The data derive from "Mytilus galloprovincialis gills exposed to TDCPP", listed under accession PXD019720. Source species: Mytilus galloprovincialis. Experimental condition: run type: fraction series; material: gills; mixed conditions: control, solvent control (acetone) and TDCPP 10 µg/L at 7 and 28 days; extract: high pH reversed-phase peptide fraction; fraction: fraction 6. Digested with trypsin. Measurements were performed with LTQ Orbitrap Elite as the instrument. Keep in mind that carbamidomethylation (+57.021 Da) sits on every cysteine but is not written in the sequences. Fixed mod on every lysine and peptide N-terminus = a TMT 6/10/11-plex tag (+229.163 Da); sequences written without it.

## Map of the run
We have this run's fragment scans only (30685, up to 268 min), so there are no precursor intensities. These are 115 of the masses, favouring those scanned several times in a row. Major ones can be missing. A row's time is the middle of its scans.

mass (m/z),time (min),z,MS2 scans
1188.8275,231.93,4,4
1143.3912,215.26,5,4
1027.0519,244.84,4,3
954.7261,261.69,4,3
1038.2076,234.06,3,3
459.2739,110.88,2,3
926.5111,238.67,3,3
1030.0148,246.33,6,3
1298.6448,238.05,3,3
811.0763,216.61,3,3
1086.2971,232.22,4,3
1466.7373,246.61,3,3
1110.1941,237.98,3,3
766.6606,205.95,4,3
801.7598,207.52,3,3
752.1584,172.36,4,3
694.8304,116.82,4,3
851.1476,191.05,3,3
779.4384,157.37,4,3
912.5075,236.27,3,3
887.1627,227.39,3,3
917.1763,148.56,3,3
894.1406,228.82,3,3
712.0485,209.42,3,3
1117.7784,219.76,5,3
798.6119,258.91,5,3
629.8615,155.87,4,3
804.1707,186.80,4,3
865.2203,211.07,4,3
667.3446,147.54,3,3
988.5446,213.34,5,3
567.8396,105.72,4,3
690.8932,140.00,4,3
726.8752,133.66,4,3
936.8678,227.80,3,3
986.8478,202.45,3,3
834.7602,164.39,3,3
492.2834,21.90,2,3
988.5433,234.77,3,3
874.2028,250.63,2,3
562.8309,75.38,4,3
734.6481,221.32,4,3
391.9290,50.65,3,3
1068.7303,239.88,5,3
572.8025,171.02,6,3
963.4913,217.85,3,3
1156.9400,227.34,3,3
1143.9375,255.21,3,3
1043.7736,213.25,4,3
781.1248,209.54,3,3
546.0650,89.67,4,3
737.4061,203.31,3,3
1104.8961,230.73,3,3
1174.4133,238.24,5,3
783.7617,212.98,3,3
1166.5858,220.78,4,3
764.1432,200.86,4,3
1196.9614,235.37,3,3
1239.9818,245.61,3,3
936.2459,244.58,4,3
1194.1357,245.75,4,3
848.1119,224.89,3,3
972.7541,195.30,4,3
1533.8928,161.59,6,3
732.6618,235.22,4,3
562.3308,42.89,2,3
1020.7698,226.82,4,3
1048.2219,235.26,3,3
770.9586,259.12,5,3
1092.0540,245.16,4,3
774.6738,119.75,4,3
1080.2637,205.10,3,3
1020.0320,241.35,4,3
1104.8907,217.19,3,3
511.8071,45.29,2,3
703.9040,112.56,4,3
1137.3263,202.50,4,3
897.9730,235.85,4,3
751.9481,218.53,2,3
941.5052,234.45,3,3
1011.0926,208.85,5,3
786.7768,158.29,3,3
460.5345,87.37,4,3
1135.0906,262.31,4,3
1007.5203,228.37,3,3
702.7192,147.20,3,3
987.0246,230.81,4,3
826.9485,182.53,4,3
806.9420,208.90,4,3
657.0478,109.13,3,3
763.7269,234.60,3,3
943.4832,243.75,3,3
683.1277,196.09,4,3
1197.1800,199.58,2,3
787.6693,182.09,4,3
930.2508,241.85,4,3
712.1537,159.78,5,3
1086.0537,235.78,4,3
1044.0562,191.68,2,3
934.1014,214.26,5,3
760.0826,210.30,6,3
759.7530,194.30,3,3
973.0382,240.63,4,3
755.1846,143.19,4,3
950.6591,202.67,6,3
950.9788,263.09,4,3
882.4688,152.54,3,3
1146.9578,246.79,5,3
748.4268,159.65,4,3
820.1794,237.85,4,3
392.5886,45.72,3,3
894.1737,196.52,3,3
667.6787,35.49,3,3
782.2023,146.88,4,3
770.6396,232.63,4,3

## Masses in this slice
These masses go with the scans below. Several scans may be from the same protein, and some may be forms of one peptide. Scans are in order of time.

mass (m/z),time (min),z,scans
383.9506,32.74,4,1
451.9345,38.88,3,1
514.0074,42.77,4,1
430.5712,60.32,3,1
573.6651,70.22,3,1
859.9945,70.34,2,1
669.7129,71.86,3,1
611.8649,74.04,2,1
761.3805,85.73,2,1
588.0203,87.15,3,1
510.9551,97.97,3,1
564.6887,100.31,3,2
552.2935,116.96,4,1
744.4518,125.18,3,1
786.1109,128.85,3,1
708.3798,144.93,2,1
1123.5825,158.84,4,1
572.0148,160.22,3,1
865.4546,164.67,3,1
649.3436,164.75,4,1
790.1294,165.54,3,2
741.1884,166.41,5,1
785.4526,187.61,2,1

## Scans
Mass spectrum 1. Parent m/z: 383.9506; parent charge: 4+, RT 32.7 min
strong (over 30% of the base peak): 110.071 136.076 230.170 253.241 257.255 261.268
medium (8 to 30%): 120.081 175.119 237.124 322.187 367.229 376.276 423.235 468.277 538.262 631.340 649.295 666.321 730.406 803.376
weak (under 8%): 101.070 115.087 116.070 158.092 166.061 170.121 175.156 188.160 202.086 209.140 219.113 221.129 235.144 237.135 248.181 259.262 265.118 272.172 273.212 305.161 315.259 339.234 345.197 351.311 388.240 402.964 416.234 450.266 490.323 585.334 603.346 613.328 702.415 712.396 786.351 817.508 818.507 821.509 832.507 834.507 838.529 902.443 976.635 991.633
Match: HTYVHQDTFR (99%)
Fragment ions:
m/z 175.12: y1 +R
m/z 322.19: y2 +F
m/z 423.24: y3 +T
m/z 538.26: y4 +D
m/z 666.32: y5 +Q
m/z 803.38: y6 +H
m/z 902.44: y7 +V
m/z 367.23: b1 +H
m/z 468.28: b2 +T
m/z 631.34: b3 +Y
m/z 730.41: b4 +V
m/z 158.09: y1-NH3
m/z 305.16: y2-NH3
m/z 649.30: y5-NH3
m/z 786.35: y6-NH3
m/z 450.27: b2-H2O
m/z 613.33: b3-H2O
m/z 712.40: b4-H2O
m/z 339.23: a1
m/z 603.35: a3
m/z 702.42: a4
m/z 209.14: internal-VH-CO
m/z 237.12: internal-TY-CO
m/z 237.14: internal-VH
m/z 265.12: internal-TY
m/z 101.07: imm(Q)
m/z 110.07: imm(H)
m/z 120.08: imm(F)
m/z 136.08: imm(Y)
m/z 230.17: cleaved tag

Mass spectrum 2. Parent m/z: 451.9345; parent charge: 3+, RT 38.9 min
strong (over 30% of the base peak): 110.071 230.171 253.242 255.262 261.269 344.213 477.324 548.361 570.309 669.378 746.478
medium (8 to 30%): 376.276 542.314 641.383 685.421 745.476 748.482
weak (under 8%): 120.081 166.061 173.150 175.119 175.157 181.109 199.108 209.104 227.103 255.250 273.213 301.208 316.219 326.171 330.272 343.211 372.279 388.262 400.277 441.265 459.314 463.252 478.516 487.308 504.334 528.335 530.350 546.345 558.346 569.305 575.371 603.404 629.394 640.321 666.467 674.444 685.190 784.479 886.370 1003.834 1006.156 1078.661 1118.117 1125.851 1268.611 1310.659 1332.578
Match: NPEVHATK (99%)
Fragment ions:
m/z 376.28: y1 +K
m/z 477.32: y2 +T
m/z 548.36: y3 +A
m/z 685.42: y4 +H
m/z 343.21: y4²⁺
m/z 344.21: b1 +N
m/z 441.27: b2 +P
m/z 570.31: b3 +E
m/z 669.38: b4 +V
m/z 459.31: y2-H2O
m/z 530.35: y3-H2O
m/z 316.22: a1
m/z 542.31: a3
m/z 641.38: a4
m/z 181.11: internal-HA-CO
m/z 199.11: internal-PE-CO
m/z 209.10: internal-HA
m/z 227.10: internal-PE
m/z 326.17: internal-PEV
m/z 110.07: imm(H)
m/z 230.17: cleaved tag

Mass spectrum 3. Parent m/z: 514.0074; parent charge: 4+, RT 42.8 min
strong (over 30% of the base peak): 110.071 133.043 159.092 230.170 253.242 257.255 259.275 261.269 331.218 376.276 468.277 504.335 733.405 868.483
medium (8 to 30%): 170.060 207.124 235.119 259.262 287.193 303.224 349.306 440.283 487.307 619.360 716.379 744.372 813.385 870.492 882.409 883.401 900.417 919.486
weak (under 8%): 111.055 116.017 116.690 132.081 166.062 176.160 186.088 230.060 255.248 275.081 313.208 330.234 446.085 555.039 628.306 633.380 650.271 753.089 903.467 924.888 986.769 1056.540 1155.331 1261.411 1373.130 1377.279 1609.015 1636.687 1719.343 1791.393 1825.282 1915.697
Match: THCNASPHWNDQK (99%)
Fragment ions:
m/z 376.28: y1 +K
m/z 504.34: y2 +Q
m/z 619.36: y3 +D
m/z 733.41: y4 +N
m/z 919.49: y5 +W
m/z 1056.54: y6 +H
m/z 331.22: b1 +T
m/z 468.28: b2 +H
m/z 628.31: b3 +C
m/z 813.39: b5 +NA
m/z 900.42: b6 +S
m/z 487.31: y2-NH3
m/z 716.38: y4-NH3
m/z 882.41: b6-H2O
m/z 883.40: b6-NH3
m/z 303.22: a1
m/z 440.28: a2
m/z 186.09: internal-NA
m/z 207.12: internal-PH-CO
m/z 235.12: internal-PH
m/z 275.08: internal-CN
m/z 650.27: internal-PHWND
m/z 110.07: imm(H)
m/z 133.04: imm(C(cam))
m/z 159.09: imm(W)
m/z 230.17: cleaved tag

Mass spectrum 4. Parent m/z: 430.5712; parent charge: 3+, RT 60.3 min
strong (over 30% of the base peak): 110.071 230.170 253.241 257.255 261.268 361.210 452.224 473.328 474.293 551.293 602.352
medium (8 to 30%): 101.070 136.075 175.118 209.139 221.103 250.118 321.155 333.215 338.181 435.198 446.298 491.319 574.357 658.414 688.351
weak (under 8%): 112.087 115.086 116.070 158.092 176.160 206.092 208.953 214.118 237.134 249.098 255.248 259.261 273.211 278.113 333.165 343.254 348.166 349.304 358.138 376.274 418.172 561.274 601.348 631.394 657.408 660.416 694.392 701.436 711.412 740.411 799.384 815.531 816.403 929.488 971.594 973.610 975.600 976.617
Match: MLQHVNYR (99%)
Fragment ions:
m/z 175.12: y1 +R
m/z 338.18: y2 +Y
m/z 452.22: y3 +N
m/z 551.29: y4 +V
m/z 688.35: y5 +H
m/z 816.40: y6 +Q
m/z 929.49: y7 +L
m/z 361.21: b1 +M
m/z 474.29: b2 +L
m/z 602.35: b3 +Q
m/z 158.09: y1-NH3
m/z 321.16: y2-NH3
m/z 435.20: y3-NH3
m/z 799.38: y6-NH3
m/z 333.22: a1
m/z 446.30: a2
m/z 574.36: a3
m/z 209.14: internal-HV-CO
m/z 214.12: internal-VN
m/z 237.13: internal-HV
m/z 250.12: internal-NY-CO
m/z 278.11: internal-NY
m/z 101.07: imm(Q)
m/z 110.07: imm(H)
m/z 112.09: imm(R-NH3)
m/z 136.08: imm(Y)
m/z 230.17: cleaved tag

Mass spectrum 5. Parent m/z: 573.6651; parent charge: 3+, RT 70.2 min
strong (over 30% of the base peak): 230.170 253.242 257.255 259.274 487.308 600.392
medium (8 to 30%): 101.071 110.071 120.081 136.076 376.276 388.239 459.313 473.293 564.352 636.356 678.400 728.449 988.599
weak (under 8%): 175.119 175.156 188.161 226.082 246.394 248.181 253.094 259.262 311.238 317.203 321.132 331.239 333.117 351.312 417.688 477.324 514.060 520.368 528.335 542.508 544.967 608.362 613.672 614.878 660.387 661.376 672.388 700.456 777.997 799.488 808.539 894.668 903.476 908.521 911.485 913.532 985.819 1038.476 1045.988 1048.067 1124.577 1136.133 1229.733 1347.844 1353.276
Match: SAVLQANQNSTK (99%)
Fragment ions:
m/z 376.28: y1 +K
m/z 477.32: y2 +T
m/z 564.35: y3 +S
m/z 678.40: y4 +N
m/z 317.20: b1 +S
m/z 388.24: b2 +A
m/z 487.31: b3 +V
m/z 600.39: b4 +L
m/z 728.45: b5 +Q
m/z 799.49: b6 +A
m/z 913.53: b7 +N
m/z 660.39: y4-H2O
m/z 661.38: y4-NH3
m/z 903.48: y6-NH3
m/z 459.31: a3
m/z 700.46: a5
m/z 101.07: imm(Q)
m/z 230.17: cleaved tag

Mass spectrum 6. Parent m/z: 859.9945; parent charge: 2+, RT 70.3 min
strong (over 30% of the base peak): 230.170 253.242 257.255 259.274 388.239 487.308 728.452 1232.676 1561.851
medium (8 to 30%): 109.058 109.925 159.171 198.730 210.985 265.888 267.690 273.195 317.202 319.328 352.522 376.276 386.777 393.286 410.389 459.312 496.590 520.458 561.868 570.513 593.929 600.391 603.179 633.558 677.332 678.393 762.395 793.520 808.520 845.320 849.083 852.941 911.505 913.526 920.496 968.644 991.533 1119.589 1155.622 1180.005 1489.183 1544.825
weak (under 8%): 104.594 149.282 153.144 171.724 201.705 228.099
The same neutral mass as scan 5, at another charge and at about the same time. The peaks in common include that scan's b1, b2, b3, b4, b5, b7, y1 and y4.
Match: SAVLQANQNSTK (99%)
Fragment ions:
m/z 376.28: y1 +K
m/z 678.39: y4 +NST
m/z 920.50: y6 +NQ
m/z 991.53: y7 +A
m/z 1119.59: y8 +Q
m/z 1232.68: y9 +L
m/z 317.20: b1 +S
m/z 388.24: b2 +A
m/z 487.31: b3 +V
m/z 600.39: b4 +L
m/z 728.45: b5 +Q
m/z 913.53: b7 +AN
m/z 1155.62: b9 +QN
m/z 459.31: a3
m/z 230.17: cleaved tag

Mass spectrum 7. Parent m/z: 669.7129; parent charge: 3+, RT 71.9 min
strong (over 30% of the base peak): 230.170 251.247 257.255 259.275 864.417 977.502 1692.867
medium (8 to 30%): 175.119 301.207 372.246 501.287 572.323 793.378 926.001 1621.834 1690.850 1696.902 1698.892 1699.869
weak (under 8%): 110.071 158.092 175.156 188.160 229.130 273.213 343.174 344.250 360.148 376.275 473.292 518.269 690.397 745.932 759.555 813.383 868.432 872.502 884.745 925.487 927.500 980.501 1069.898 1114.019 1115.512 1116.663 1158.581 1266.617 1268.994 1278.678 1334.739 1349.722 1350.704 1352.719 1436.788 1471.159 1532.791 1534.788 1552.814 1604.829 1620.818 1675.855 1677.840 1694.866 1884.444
Match: AAEATKLASTSASNAR (99%)
Fragment ions:
m/z 175.12: y1 +R
m/z 518.27: y5
m/z 793.38: y8 +STS
m/z 864.42: y9 +A
m/z 977.50: y10 +L
m/z 301.21: b1 +A
m/z 372.25: b2 +A
m/z 501.29: b3 +E
m/z 572.32: b4 +A
m/z 158.09: y1-NH3
m/z 229.13: y2-NH3
m/z 343.17: y3-NH3
m/z 273.21: a1
m/z 344.25: a2
m/z 473.29: a3
m/z 230.17: cleaved tag

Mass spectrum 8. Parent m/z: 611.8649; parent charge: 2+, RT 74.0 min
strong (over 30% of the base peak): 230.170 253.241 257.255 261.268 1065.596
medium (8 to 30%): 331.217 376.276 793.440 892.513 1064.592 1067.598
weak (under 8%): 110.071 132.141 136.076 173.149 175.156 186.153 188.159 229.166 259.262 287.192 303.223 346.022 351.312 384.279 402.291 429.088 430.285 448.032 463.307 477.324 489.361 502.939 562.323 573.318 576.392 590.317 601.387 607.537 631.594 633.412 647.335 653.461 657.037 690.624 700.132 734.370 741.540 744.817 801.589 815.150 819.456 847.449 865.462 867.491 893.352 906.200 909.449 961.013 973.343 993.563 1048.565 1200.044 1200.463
Match: TVCGSLK (99%)
Fragment ions:
m/z 376.28: y1 +K
m/z 489.36: y2 +L
m/z 576.39: y3 +S
m/z 633.41: y4 +G
m/z 793.44: y5 +C
m/z 892.51: y6 +V
m/z 331.22: b1 +T
m/z 430.29: b2 +V
m/z 590.32: b3 +C
m/z 647.34: b4 +G
m/z 734.37: b5 +S
m/z 847.45: b6 +L
m/z 303.22: a1
m/z 402.29: a2
m/z 562.32: a3
m/z 819.46: a6
m/z 230.17: cleaved tag

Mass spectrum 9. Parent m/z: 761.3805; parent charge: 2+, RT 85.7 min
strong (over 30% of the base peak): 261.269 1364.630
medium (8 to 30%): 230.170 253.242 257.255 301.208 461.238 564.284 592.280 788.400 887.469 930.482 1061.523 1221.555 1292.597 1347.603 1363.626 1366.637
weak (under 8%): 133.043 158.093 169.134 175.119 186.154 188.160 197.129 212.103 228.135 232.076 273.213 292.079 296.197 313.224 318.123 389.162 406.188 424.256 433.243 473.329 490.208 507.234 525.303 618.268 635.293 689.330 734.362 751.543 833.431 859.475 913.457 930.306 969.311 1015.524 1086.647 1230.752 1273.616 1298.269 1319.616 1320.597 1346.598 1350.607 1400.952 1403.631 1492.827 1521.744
Match: ACMPVVQTACR (99%)
Fragment ions:
m/z 175.12: y1 +R
m/z 406.19: y3 +AC
m/z 507.23: y4 +T
m/z 635.29: y5 +Q
m/z 734.36: y6 +V
m/z 833.43: y7 +V
m/z 930.48: y8 +P
m/z 1061.52: y9 +M
m/z 1221.56: y10 +C
m/z 301.21: b1 +A
m/z 461.24: b2 +C
m/z 592.28: b3 +M
m/z 689.33: b4 +P
m/z 788.40: b5 +V
m/z 887.47: b6 +V
m/z 1015.52: b7 +Q
m/z 158.09: y1-NH3
m/z 318.12: y2-NH3
m/z 389.16: y3-NH3
m/z 490.21: y4-NH3
m/z 618.27: y5-NH3
m/z 913.46: y8-NH3
m/z 273.21: a1
m/z 433.24: a2
m/z 564.28: a3
m/z 859.48: a6
m/z 1521.74: parent
m/z 169.13: internal-PV-CO
m/z 197.13: internal-PV
m/z 228.14: internal-VQ
m/z 232.08: internal-AC
m/z 292.08: internal-CM
m/z 296.20: internal-PVV
m/z 424.26: internal-PVVQ
m/z 525.30: internal-PVVQT
m/z 133.04: imm(C(cam))
m/z 230.17: cleaved tag

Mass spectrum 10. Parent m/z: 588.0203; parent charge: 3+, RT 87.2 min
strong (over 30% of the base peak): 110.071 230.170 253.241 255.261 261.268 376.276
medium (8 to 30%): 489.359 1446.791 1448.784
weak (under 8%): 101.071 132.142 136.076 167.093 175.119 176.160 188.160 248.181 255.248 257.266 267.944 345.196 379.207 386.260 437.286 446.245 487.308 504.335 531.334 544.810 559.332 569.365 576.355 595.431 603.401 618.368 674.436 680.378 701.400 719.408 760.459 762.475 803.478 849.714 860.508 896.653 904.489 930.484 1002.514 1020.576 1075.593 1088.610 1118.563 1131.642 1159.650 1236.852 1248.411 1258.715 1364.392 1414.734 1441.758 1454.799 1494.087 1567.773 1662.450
Match: KEWGEAVQK (90%)
Fragment ions:
m/z 376.28: y1 +K
m/z 504.34: y2 +Q
m/z 603.40: y3 +V
m/z 674.44: y4 +A
m/z 803.48: y5 +E
m/z 860.51: y6 +G
m/z 1088.61: b5
m/z 544.81: b5²⁺
m/z 1159.65: b6 +A
m/z 1258.72: b7 +V
m/z 487.31: y2-NH3
m/z 101.07: imm(Q)
m/z 230.17: cleaved tag

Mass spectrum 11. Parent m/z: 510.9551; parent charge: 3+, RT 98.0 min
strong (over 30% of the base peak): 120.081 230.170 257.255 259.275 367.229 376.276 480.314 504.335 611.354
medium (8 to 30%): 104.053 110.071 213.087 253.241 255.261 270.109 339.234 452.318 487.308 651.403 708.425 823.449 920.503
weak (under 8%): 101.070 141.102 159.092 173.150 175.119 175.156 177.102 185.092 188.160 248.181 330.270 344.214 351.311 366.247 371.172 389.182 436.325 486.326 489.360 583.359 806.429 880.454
Match: HLMPDGFQK (99%)
Fragment ions:
m/z 376.28: y1 +K
m/z 504.34: y2 +Q
m/z 651.40: y3 +F
m/z 708.43: y4 +G
m/z 920.50: y6 +PD
m/z 367.23: b1 +H
m/z 480.31: b2 +L
m/z 611.35: b3 +M
m/z 880.45: b6 +PDG
m/z 486.33: y2-H2O
m/z 487.31: y2-NH3
m/z 806.43: y5-NH3
m/z 339.23: a1
m/z 452.32: a2
m/z 583.36: a3
m/z 185.09: internal-PD-CO
m/z 213.09: internal-PD
m/z 270.11: internal-PDG
m/z 101.07: imm(Q)
m/z 104.05: imm(M)
m/z 110.07: imm(H)
m/z 120.08: imm(F)
m/z 230.17: cleaved tag

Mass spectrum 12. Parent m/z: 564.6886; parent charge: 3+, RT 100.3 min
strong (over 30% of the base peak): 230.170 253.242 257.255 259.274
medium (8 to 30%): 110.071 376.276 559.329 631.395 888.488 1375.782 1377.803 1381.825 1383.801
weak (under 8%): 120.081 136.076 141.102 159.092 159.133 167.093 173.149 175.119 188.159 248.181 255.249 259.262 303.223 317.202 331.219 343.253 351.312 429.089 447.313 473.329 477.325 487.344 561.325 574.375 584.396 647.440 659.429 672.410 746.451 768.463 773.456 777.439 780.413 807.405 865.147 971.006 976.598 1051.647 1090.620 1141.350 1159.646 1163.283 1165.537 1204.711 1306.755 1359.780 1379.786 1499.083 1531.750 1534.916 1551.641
Match: TLDLTDKAK (90%)
Fragment ions:
m/z 376.28: y1 +K
m/z 447.31: y2 +A
m/z 331.22: b1 +T
m/z 559.33: b3 +LD
m/z 672.41: b4 +L
m/z 773.46: b5 +T
m/z 888.49: b6 +D
m/z 303.22: a1
m/z 230.17: cleaved tag

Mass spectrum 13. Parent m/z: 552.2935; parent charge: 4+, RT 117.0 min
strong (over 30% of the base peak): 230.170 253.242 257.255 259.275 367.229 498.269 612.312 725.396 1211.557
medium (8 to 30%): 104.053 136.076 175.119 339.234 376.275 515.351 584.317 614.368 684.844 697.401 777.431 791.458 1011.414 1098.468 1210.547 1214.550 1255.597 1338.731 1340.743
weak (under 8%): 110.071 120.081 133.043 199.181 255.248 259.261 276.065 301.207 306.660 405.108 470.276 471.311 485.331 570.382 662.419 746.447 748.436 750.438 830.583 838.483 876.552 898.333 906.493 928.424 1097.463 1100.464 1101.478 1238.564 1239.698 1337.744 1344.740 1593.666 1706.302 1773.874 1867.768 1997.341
Match: HMNLILGDCDEFRK (99%)
Fragment ions:
m/z 376.28: y1 +K
m/z 1255.60: y8
m/z 684.84: y9²⁺ +L
m/z 367.23: b1 +H
m/z 498.27: b2 +M
m/z 612.31: b3 +N
m/z 306.66: b3²⁺
m/z 725.40: b4 +L
m/z 838.48: b5 +I
m/z 515.35: y2-NH3
m/z 662.42: y3-NH3
m/z 791.46: y4-NH3
m/z 906.49: y5-NH3
m/z 1238.56: y8-NH3
m/z 339.23: a1
m/z 470.28: a2
m/z 584.32: a3
m/z 697.40: a4
m/z 405.11: internal-CDE
m/z 104.05: imm(M)
m/z 110.07: imm(H)
m/z 120.08: imm(F)
m/z 133.04: imm(C(cam))
m/z 230.17: cleaved tag

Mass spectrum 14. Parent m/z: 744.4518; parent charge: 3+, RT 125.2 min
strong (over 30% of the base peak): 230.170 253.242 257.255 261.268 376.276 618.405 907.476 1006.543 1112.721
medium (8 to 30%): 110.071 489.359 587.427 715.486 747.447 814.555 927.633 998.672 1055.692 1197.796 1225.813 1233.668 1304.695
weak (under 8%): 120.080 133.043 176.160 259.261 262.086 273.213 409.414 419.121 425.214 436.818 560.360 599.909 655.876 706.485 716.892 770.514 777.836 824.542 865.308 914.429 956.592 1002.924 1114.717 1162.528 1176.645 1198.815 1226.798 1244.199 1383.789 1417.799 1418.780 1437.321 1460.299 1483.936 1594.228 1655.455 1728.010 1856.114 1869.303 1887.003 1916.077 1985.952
Match: KQVLAGGIVCEELK (99%)
Fragment ions:
m/z 376.28: y1 +K
m/z 489.36: y2 +L
m/z 618.41: y3 +E
m/z 747.45: y4 +E
m/z 907.48: y5 +C
m/z 1006.54: y6 +V
m/z 1176.65: y8 +GI
m/z 1233.67: y9 +G
m/z 1304.70: y10 +A
m/z 1417.80: y11 +L
m/z 587.43: b1 +K
m/z 715.49: b2 +Q
m/z 814.56: b3 +V
m/z 927.63: b4 +L
m/z 998.67: b5 +A
m/z 1055.69: b6 +G
m/z 1112.72: b7 +G
m/z 1225.81: b8 +I
m/z 419.12: internal-CEE
m/z 133.04: imm(C(cam))
m/z 230.17: cleaved tag

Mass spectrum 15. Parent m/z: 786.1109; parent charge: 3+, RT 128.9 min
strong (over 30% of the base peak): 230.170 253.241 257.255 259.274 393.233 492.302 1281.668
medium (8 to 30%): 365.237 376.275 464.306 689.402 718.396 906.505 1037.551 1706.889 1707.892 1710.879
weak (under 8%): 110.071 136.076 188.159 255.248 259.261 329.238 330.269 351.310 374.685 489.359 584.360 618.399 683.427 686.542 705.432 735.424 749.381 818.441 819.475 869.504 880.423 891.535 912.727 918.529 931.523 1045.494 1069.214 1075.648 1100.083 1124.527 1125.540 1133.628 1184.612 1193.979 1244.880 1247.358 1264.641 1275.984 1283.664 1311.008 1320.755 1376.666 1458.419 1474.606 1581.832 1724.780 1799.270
Match: YVPEKPFMSNSELK (99%)
Fragment ions:
m/z 376.28: y1 +K
m/z 489.36: y2 +L
m/z 618.40: y3 +E
m/z 705.43: y4 +S
m/z 819.48: y5 +N
m/z 906.51: y6 +S
m/z 1037.55: y7 +M
m/z 1184.61: y8 +F
m/z 1281.67: y9 +P
m/z 393.23: b1 +Y
m/z 492.30: b2 +V
m/z 718.40: b4 +PE
m/z 1075.65: b5 +K
m/z 1264.64: y9-NH3
m/z 365.24: a1
m/z 464.31: a2
m/z 584.36: internal-PEK
m/z 683.43: internal-VPEK
m/z 136.08: imm(Y)
m/z 230.17: cleaved tag

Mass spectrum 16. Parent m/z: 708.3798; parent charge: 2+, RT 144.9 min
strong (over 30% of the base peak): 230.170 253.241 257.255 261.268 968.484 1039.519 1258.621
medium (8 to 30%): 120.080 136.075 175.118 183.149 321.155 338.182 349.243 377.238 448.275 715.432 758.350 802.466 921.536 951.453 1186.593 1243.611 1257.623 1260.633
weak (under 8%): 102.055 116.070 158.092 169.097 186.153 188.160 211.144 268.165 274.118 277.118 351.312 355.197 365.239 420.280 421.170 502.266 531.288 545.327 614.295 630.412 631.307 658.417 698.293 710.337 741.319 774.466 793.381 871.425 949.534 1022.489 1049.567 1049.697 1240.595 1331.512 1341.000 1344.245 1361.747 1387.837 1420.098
Match: FAPIGSFEYR (99%)
Fragment ions:
m/z 175.12: y1 +R
m/z 338.18: y2 +Y
m/z 614.30: y4 +FE
m/z 758.35: y6 +GS
m/z 871.43: y7 +I
m/z 968.48: y8 +P
m/z 1039.52: y9 +A
m/z 377.24: b1 +F
m/z 448.28: b2 +A
m/z 545.33: b3 +P
m/z 658.42: b4 +I
m/z 715.43: b5 +G
m/z 802.47: b6 +S
m/z 949.53: b7 +F
m/z 158.09: y1-NH3
m/z 321.16: y2-NH3
m/z 741.32: y6-NH3
m/z 951.45: y8-NH3
m/z 1022.49: y9-NH3
m/z 349.24: a1
m/z 420.28: a2
m/z 630.41: a4
m/z 774.47: a6
m/z 921.54: a7
m/z 268.17: internal-PIG
m/z 355.20: internal-PIGS
m/z 421.17: internal-GSFE
m/z 502.27: internal-PIGSF
m/z 631.31: internal-PIGSFE
m/z 102.06: imm(E)
m/z 120.08: imm(F)
m/z 136.08: imm(Y)
m/z 230.17: cleaved tag

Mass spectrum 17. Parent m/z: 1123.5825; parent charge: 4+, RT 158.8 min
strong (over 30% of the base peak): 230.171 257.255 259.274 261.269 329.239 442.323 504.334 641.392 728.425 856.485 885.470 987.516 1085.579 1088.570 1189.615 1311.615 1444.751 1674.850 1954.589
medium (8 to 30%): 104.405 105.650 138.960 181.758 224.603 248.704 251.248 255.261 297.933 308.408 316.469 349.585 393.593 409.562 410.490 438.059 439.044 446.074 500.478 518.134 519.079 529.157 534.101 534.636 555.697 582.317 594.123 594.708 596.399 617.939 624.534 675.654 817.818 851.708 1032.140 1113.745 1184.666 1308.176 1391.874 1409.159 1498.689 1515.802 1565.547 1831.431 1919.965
Match: VIPGCEVTVGSDQEEGGKWPYAGTAAAITTMGASHQK (90%)
Fragment ions:
m/z 504.33: y2 +QK
m/z 641.39: y3 +H
m/z 728.43: y4 +S
m/z 856.49: y6 +GA
m/z 987.52: y7 +M
m/z 1088.57: y8 +T
m/z 1189.62: y9 +T
m/z 1444.75: y12 +AAI
m/z 1515.80: y13 +A
m/z 582.32: y16³⁺ +AGT
m/z 329.24: b1 +V
m/z 442.32: b2 +I
m/z 596.40: b4 +PG
m/z 885.47: b6 +CE
m/z 1085.58: b8 +VT
m/z 1184.67: b9 +V
m/z 230.17: cleaved tag

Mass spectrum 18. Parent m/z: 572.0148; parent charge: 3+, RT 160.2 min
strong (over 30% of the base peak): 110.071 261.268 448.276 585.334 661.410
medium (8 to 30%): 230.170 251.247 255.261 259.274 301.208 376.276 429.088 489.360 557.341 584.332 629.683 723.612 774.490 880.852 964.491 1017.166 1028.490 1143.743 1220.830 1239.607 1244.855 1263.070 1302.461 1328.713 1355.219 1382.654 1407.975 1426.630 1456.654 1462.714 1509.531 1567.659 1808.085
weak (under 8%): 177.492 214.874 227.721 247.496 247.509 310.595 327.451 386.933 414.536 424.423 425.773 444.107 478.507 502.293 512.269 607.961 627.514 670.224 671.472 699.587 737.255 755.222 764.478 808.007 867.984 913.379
Match: AFHLLEIGDLK (99%)
Fragment ions:
m/z 376.28: y1 +K
m/z 489.36: y2 +L
m/z 661.41: y4 +GD
m/z 774.49: y5 +I
m/z 301.21: b1 +A
m/z 448.28: b2 +F
m/z 585.33: b3 +H
m/z 557.34: a3
m/z 110.07: imm(H)
m/z 230.17: cleaved tag

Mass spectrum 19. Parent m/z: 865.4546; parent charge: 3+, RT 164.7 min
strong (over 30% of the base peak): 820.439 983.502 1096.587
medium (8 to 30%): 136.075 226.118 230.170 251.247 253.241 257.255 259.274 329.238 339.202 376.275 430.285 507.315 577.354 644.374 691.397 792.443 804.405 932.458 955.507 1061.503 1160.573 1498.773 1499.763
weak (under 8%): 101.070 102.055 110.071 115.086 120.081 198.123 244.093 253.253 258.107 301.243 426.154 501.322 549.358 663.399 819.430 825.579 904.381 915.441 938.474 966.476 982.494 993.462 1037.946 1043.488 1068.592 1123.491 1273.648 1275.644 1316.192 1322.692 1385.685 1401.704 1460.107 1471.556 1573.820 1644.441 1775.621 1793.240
Match: VTFNEYLPQLVEQCHMK (99%)
Fragment ions:
m/z 376.28: y1 +K
m/z 507.32: y2 +M
m/z 644.37: y3 +H
m/z 804.41: y4 +C
m/z 932.46: y5 +Q
m/z 1061.50: y6 +E
m/z 1160.57: y7 +V
m/z 1273.65: y8 +L
m/z 1401.70: y9 +Q
m/z 1498.77: y10 +P
m/z 329.24: b1 +V
m/z 430.29: b2 +T
m/z 577.35: b3 +F
m/z 691.40: b4 +N
m/z 820.44: b5 +E
m/z 983.50: b6 +Y
m/z 1096.59: b7 +L
m/z 915.44: y5-NH3
m/z 1043.49: y6-H2O
m/z 966.48: b6-NH3
m/z 301.24: a1
m/z 549.36: a3
m/z 663.40: a4
m/z 792.44: a5
m/z 955.51: a6
m/z 1068.59: a7
m/z 198.12: internal-PQ-CO
m/z 226.12: internal-PQ
m/z 244.09: internal-NE
m/z 258.11: internal-EQ
m/z 339.20: internal-LPQ
m/z 426.15: internal-QCH
m/z 101.07: imm(Q)
m/z 102.06: imm(E)
m/z 110.07: imm(H)
m/z 120.08: imm(F)
m/z 136.08: imm(Y)
m/z 230.17: cleaved tag

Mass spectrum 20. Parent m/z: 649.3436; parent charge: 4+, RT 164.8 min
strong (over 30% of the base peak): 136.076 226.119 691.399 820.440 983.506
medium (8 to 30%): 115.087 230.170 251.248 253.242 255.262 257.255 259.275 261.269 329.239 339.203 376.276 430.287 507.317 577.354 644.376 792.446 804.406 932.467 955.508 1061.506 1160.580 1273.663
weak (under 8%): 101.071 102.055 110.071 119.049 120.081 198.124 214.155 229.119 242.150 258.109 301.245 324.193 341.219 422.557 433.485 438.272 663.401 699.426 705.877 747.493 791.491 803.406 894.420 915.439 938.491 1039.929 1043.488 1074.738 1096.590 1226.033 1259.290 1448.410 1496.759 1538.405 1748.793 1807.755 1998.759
The same neutral mass as scan 19, in a different charge state and at about the same time. Shared peaks include that scan's y1, y2, y3, y4, y5, y6, y7 and y8.
Match: VTFNEYLPQLVEQCHMK (99%)
Fragment ions:
m/z 376.28: y1 +K
m/z 507.32: y2 +M
m/z 644.38: y3 +H
m/z 804.41: y4 +C
m/z 932.47: y5 +Q
m/z 1061.51: y6 +E
m/z 1160.58: y7 +V
m/z 1273.66: y8 +L
m/z 329.24: b1 +V
m/z 430.29: b2 +T
m/z 577.35: b3 +F
m/z 691.40: b4 +N
m/z 820.44: b5 +E
m/z 983.51: b6 +Y
m/z 1096.59: b7 +L
m/z 915.44: y5-NH3
m/z 301.25: a1
m/z 663.40: a4
m/z 792.45: a5
m/z 955.51: a6
m/z 198.12: internal-PQ-CO
m/z 214.16: internal-QL-CO
m/z 226.12: internal-PQ
m/z 229.12: internal-VE
m/z 242.15: internal-QL
m/z 258.11: internal-EQ
m/z 339.20: internal-LPQ
m/z 341.22: internal-QLV
m/z 438.27: internal-PQLV
m/z 101.07: imm(Q)
m/z 102.06: imm(E)
m/z 110.07: imm(H)
m/z 120.08: imm(F)
m/z 136.08: imm(Y)
m/z 230.17: cleaved tag

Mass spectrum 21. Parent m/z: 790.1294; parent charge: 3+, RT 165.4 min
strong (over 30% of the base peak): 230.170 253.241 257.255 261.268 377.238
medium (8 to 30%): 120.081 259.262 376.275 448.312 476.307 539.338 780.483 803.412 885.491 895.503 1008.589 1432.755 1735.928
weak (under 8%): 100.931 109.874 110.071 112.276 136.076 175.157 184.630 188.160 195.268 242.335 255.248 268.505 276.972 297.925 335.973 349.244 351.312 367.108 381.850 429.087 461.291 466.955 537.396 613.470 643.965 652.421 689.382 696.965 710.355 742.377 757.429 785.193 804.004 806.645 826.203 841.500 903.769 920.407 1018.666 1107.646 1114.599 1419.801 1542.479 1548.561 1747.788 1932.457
Match: FVPDDKTVLDQLYK (99%)
Fragment ions:
m/z 376.28: y1 +K
m/z 539.34: y2 +Y
m/z 652.42: y3 +L
m/z 780.48: y4 +Q
m/z 895.50: y5 +D
m/z 1008.59: y6 +L
m/z 377.24: b1 +F
m/z 476.31: b2 +V
m/z 803.41: b5 +PDD
m/z 349.24: a1
m/z 448.31: a2
m/z 885.49: internal-PDDKTV
m/z 120.08: imm(F)
m/z 136.08: imm(Y)
m/z 230.17: cleaved tag

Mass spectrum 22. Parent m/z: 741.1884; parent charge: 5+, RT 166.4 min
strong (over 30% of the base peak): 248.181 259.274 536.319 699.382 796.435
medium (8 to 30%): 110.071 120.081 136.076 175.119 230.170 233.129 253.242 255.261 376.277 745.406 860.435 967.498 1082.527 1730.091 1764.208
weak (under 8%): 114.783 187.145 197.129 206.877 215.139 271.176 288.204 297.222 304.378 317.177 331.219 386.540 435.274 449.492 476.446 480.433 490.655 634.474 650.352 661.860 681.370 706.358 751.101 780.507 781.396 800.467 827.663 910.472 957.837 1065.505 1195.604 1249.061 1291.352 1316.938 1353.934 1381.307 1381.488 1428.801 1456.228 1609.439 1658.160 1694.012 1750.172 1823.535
Match: ARTWLDDKEGSDYTHGITLDGNPYTFLR via the M+2 peak (90%)
Fragment ions:
m/z 175.12: y1 +R
m/z 288.20: y2 +L
m/z 435.27: y3 +F
m/z 536.32: y4 +T
m/z 699.38: y5 +Y
m/z 796.44: y6 +P
m/z 910.47: y7 +N
m/z 967.50: y8 +G
m/z 1082.53: y9 +D
m/z 1195.60: y10 +L
m/z 271.18: y2-NH3
m/z 681.37: y5-H2O
m/z 1065.51: y9-NH3
m/z 187.15: internal-IT-CO
m/z 197.13: internal-IT-H2O
m/z 215.14: internal-IT
m/z 110.07: imm(H)
m/z 120.08: imm(F)
m/z 136.08: imm(Y)
m/z 230.17: cleaved tag

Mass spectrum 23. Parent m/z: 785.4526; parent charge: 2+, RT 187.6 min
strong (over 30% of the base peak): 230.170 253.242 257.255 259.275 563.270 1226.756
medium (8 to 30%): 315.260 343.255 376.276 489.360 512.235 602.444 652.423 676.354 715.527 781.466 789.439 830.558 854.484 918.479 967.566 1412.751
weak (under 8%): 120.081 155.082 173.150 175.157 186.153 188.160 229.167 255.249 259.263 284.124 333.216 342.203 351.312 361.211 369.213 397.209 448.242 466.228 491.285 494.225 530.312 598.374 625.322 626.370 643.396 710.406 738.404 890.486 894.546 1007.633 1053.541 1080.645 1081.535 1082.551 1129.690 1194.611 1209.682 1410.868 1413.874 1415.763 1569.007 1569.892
Match: MSDLIEYLK (99%)
Fragment ions:
m/z 376.28: y1 +K
m/z 489.36: y2 +L
m/z 652.42: y3 +Y
m/z 781.47: y4 +E
m/z 894.55: y5 +I
m/z 1007.63: y6 +L
m/z 1209.68: y8 +SD
m/z 361.21: b1 +M
m/z 448.24: b2 +S
m/z 563.27: b3 +D
m/z 676.35: b4 +L
m/z 789.44: b5 +I
m/z 918.48: b6 +E
m/z 1081.54: b7 +Y
m/z 333.22: a1
m/z 890.49: a6
m/z 1569.89: parent
m/z 342.20: internal-DLI
m/z 230.17: cleaved tag
Looks chimeric with: LPGEIDLILK/2 at m/z 785.01, with y3 602.44, b4 626.37, y4 715.53, y5 830.56, b6 854.48, b7 967.57, b8 1080.65, y9 1226.76

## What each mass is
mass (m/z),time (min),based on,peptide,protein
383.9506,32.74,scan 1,HTYVHQDTFR,Transglutaminase 1 (A0A8B6CK43)
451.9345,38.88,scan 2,NPEVHATK,Tubulin polymerization-promoting protein family member 3 (A0A8B6GBQ0)
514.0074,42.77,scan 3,THCNASPHWNDQK,Golgi apparatus protein 1 (A0A8B6HJY5)
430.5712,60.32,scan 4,MLQHVNYR,Sm protein B (A0A8B6BQ12)
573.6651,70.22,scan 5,SAVLQANQNSTK,a variant or close relative of Transglutaminase 1 (A0A8B6CK43)
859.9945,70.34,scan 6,SAVLQANQNSTK,a variant or close relative of Transglutaminase 1 (A0A8B6CK43)
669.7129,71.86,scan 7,AAEATKLASTSASNAR,Drebrin-like protein (A0A8B6H197)
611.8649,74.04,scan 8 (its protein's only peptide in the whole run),TVCGSLK,Uncharacterized protein (A0A8B6FGX9) (rests on one peptide)
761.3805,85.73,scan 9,ACMPVVQTACR,Golgi apparatus protein 1 (A0A8B6HJY5)
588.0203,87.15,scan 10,KEWGEAVQK,Fucokinase (A0A8B6H0N6)
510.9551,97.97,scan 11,HLMPDGFQK,60S ribosomal protein L32 (A0A8B6HBC0)
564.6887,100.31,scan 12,TLDLTDKAK,Tubulin polymerization-promoting protein family member 3 (A0A8B6GBQ0)
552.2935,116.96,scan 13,HMNLILGDCDEFRK,Sm protein B (A0A8B6BQ12)
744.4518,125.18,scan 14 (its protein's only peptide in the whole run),KQVLAGGIVCEELK,peptidylprolyl isomerase (A0A8B6C2S6) (rests on one peptide)
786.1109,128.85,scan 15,YVPEKPFMSNSELK,UDP-glucuronosyltransferase (A0A8B6BL29)
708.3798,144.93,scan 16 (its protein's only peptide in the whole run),FAPIGSFEYR,"Splicing factor, proline- and glutamine-rich (A0A8B6G424) (rests on one peptide)"
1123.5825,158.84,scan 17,VIPGCEVTVGSDQEEGGKWPYAGTAAAITTMGASHQK,Uncharacterized protein (A0A8B6EWP1)
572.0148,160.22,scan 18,AFHLLEIGDLK,Fucokinase (A0A8B6H0N6)
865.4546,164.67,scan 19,VTFNEYLPQLVEQCHMK,Transglutaminase 1 (A0A8B6CK43)
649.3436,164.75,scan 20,VTFNEYLPQLVEQCHMK,Transglutaminase 1 (A0A8B6CK43)
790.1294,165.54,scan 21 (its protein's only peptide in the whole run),FVPDDKTVLDQLYK,Methylosome subunit pICln (A0A8B6CEW7) (rests on one peptide)
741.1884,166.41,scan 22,ARTWLDDKEGSDYTHGITLDGNPYTFLR via the M+2 peak,Profilin (A0A8B6CHE6)
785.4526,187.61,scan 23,MSDLIEYLK,Profilin (A0A8B6CHE6)

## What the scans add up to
- Scans 1, 5, 6, 19 and 20: 3 peptides of Transglutaminase 1 (MGAL_10B017019, A0A8B6CK43) or of its close relatives.
- Scans 2 and 12: 2 peptides of Tubulin polymerization-promoting protein family member 3 (MGAL_10B006791, A0A8B6GBQ0). These scans cover residues 81-89 and 130-137 of its 196 residues.
- Scans 3 and 9: 2 peptides of Golgi apparatus protein 1 (MGAL_10B091160, A0A8B6HJY5). These scans cover residues 508-518 and 575-587 of its 1202 residues.
- Scans 4 and 13: 2 peptides of Sm protein B (MGAL_10B064385, A0A8B6BQ12). These scans cover residues 11-18 and 39-52 of its 176 residues.
- Scans 10 and 18: 2 peptides of Fucokinase (MGAL_10B040793, A0A8B6H0N6). These scans cover residues 17-25 and 652-662 of its 1087 residues.
- Scans 22 and 23: 2 peptides of Profilin (MGAL_10B057061, A0A8B6CHE6). These scans cover residues 49-76 and 134-142 of its 146 residues.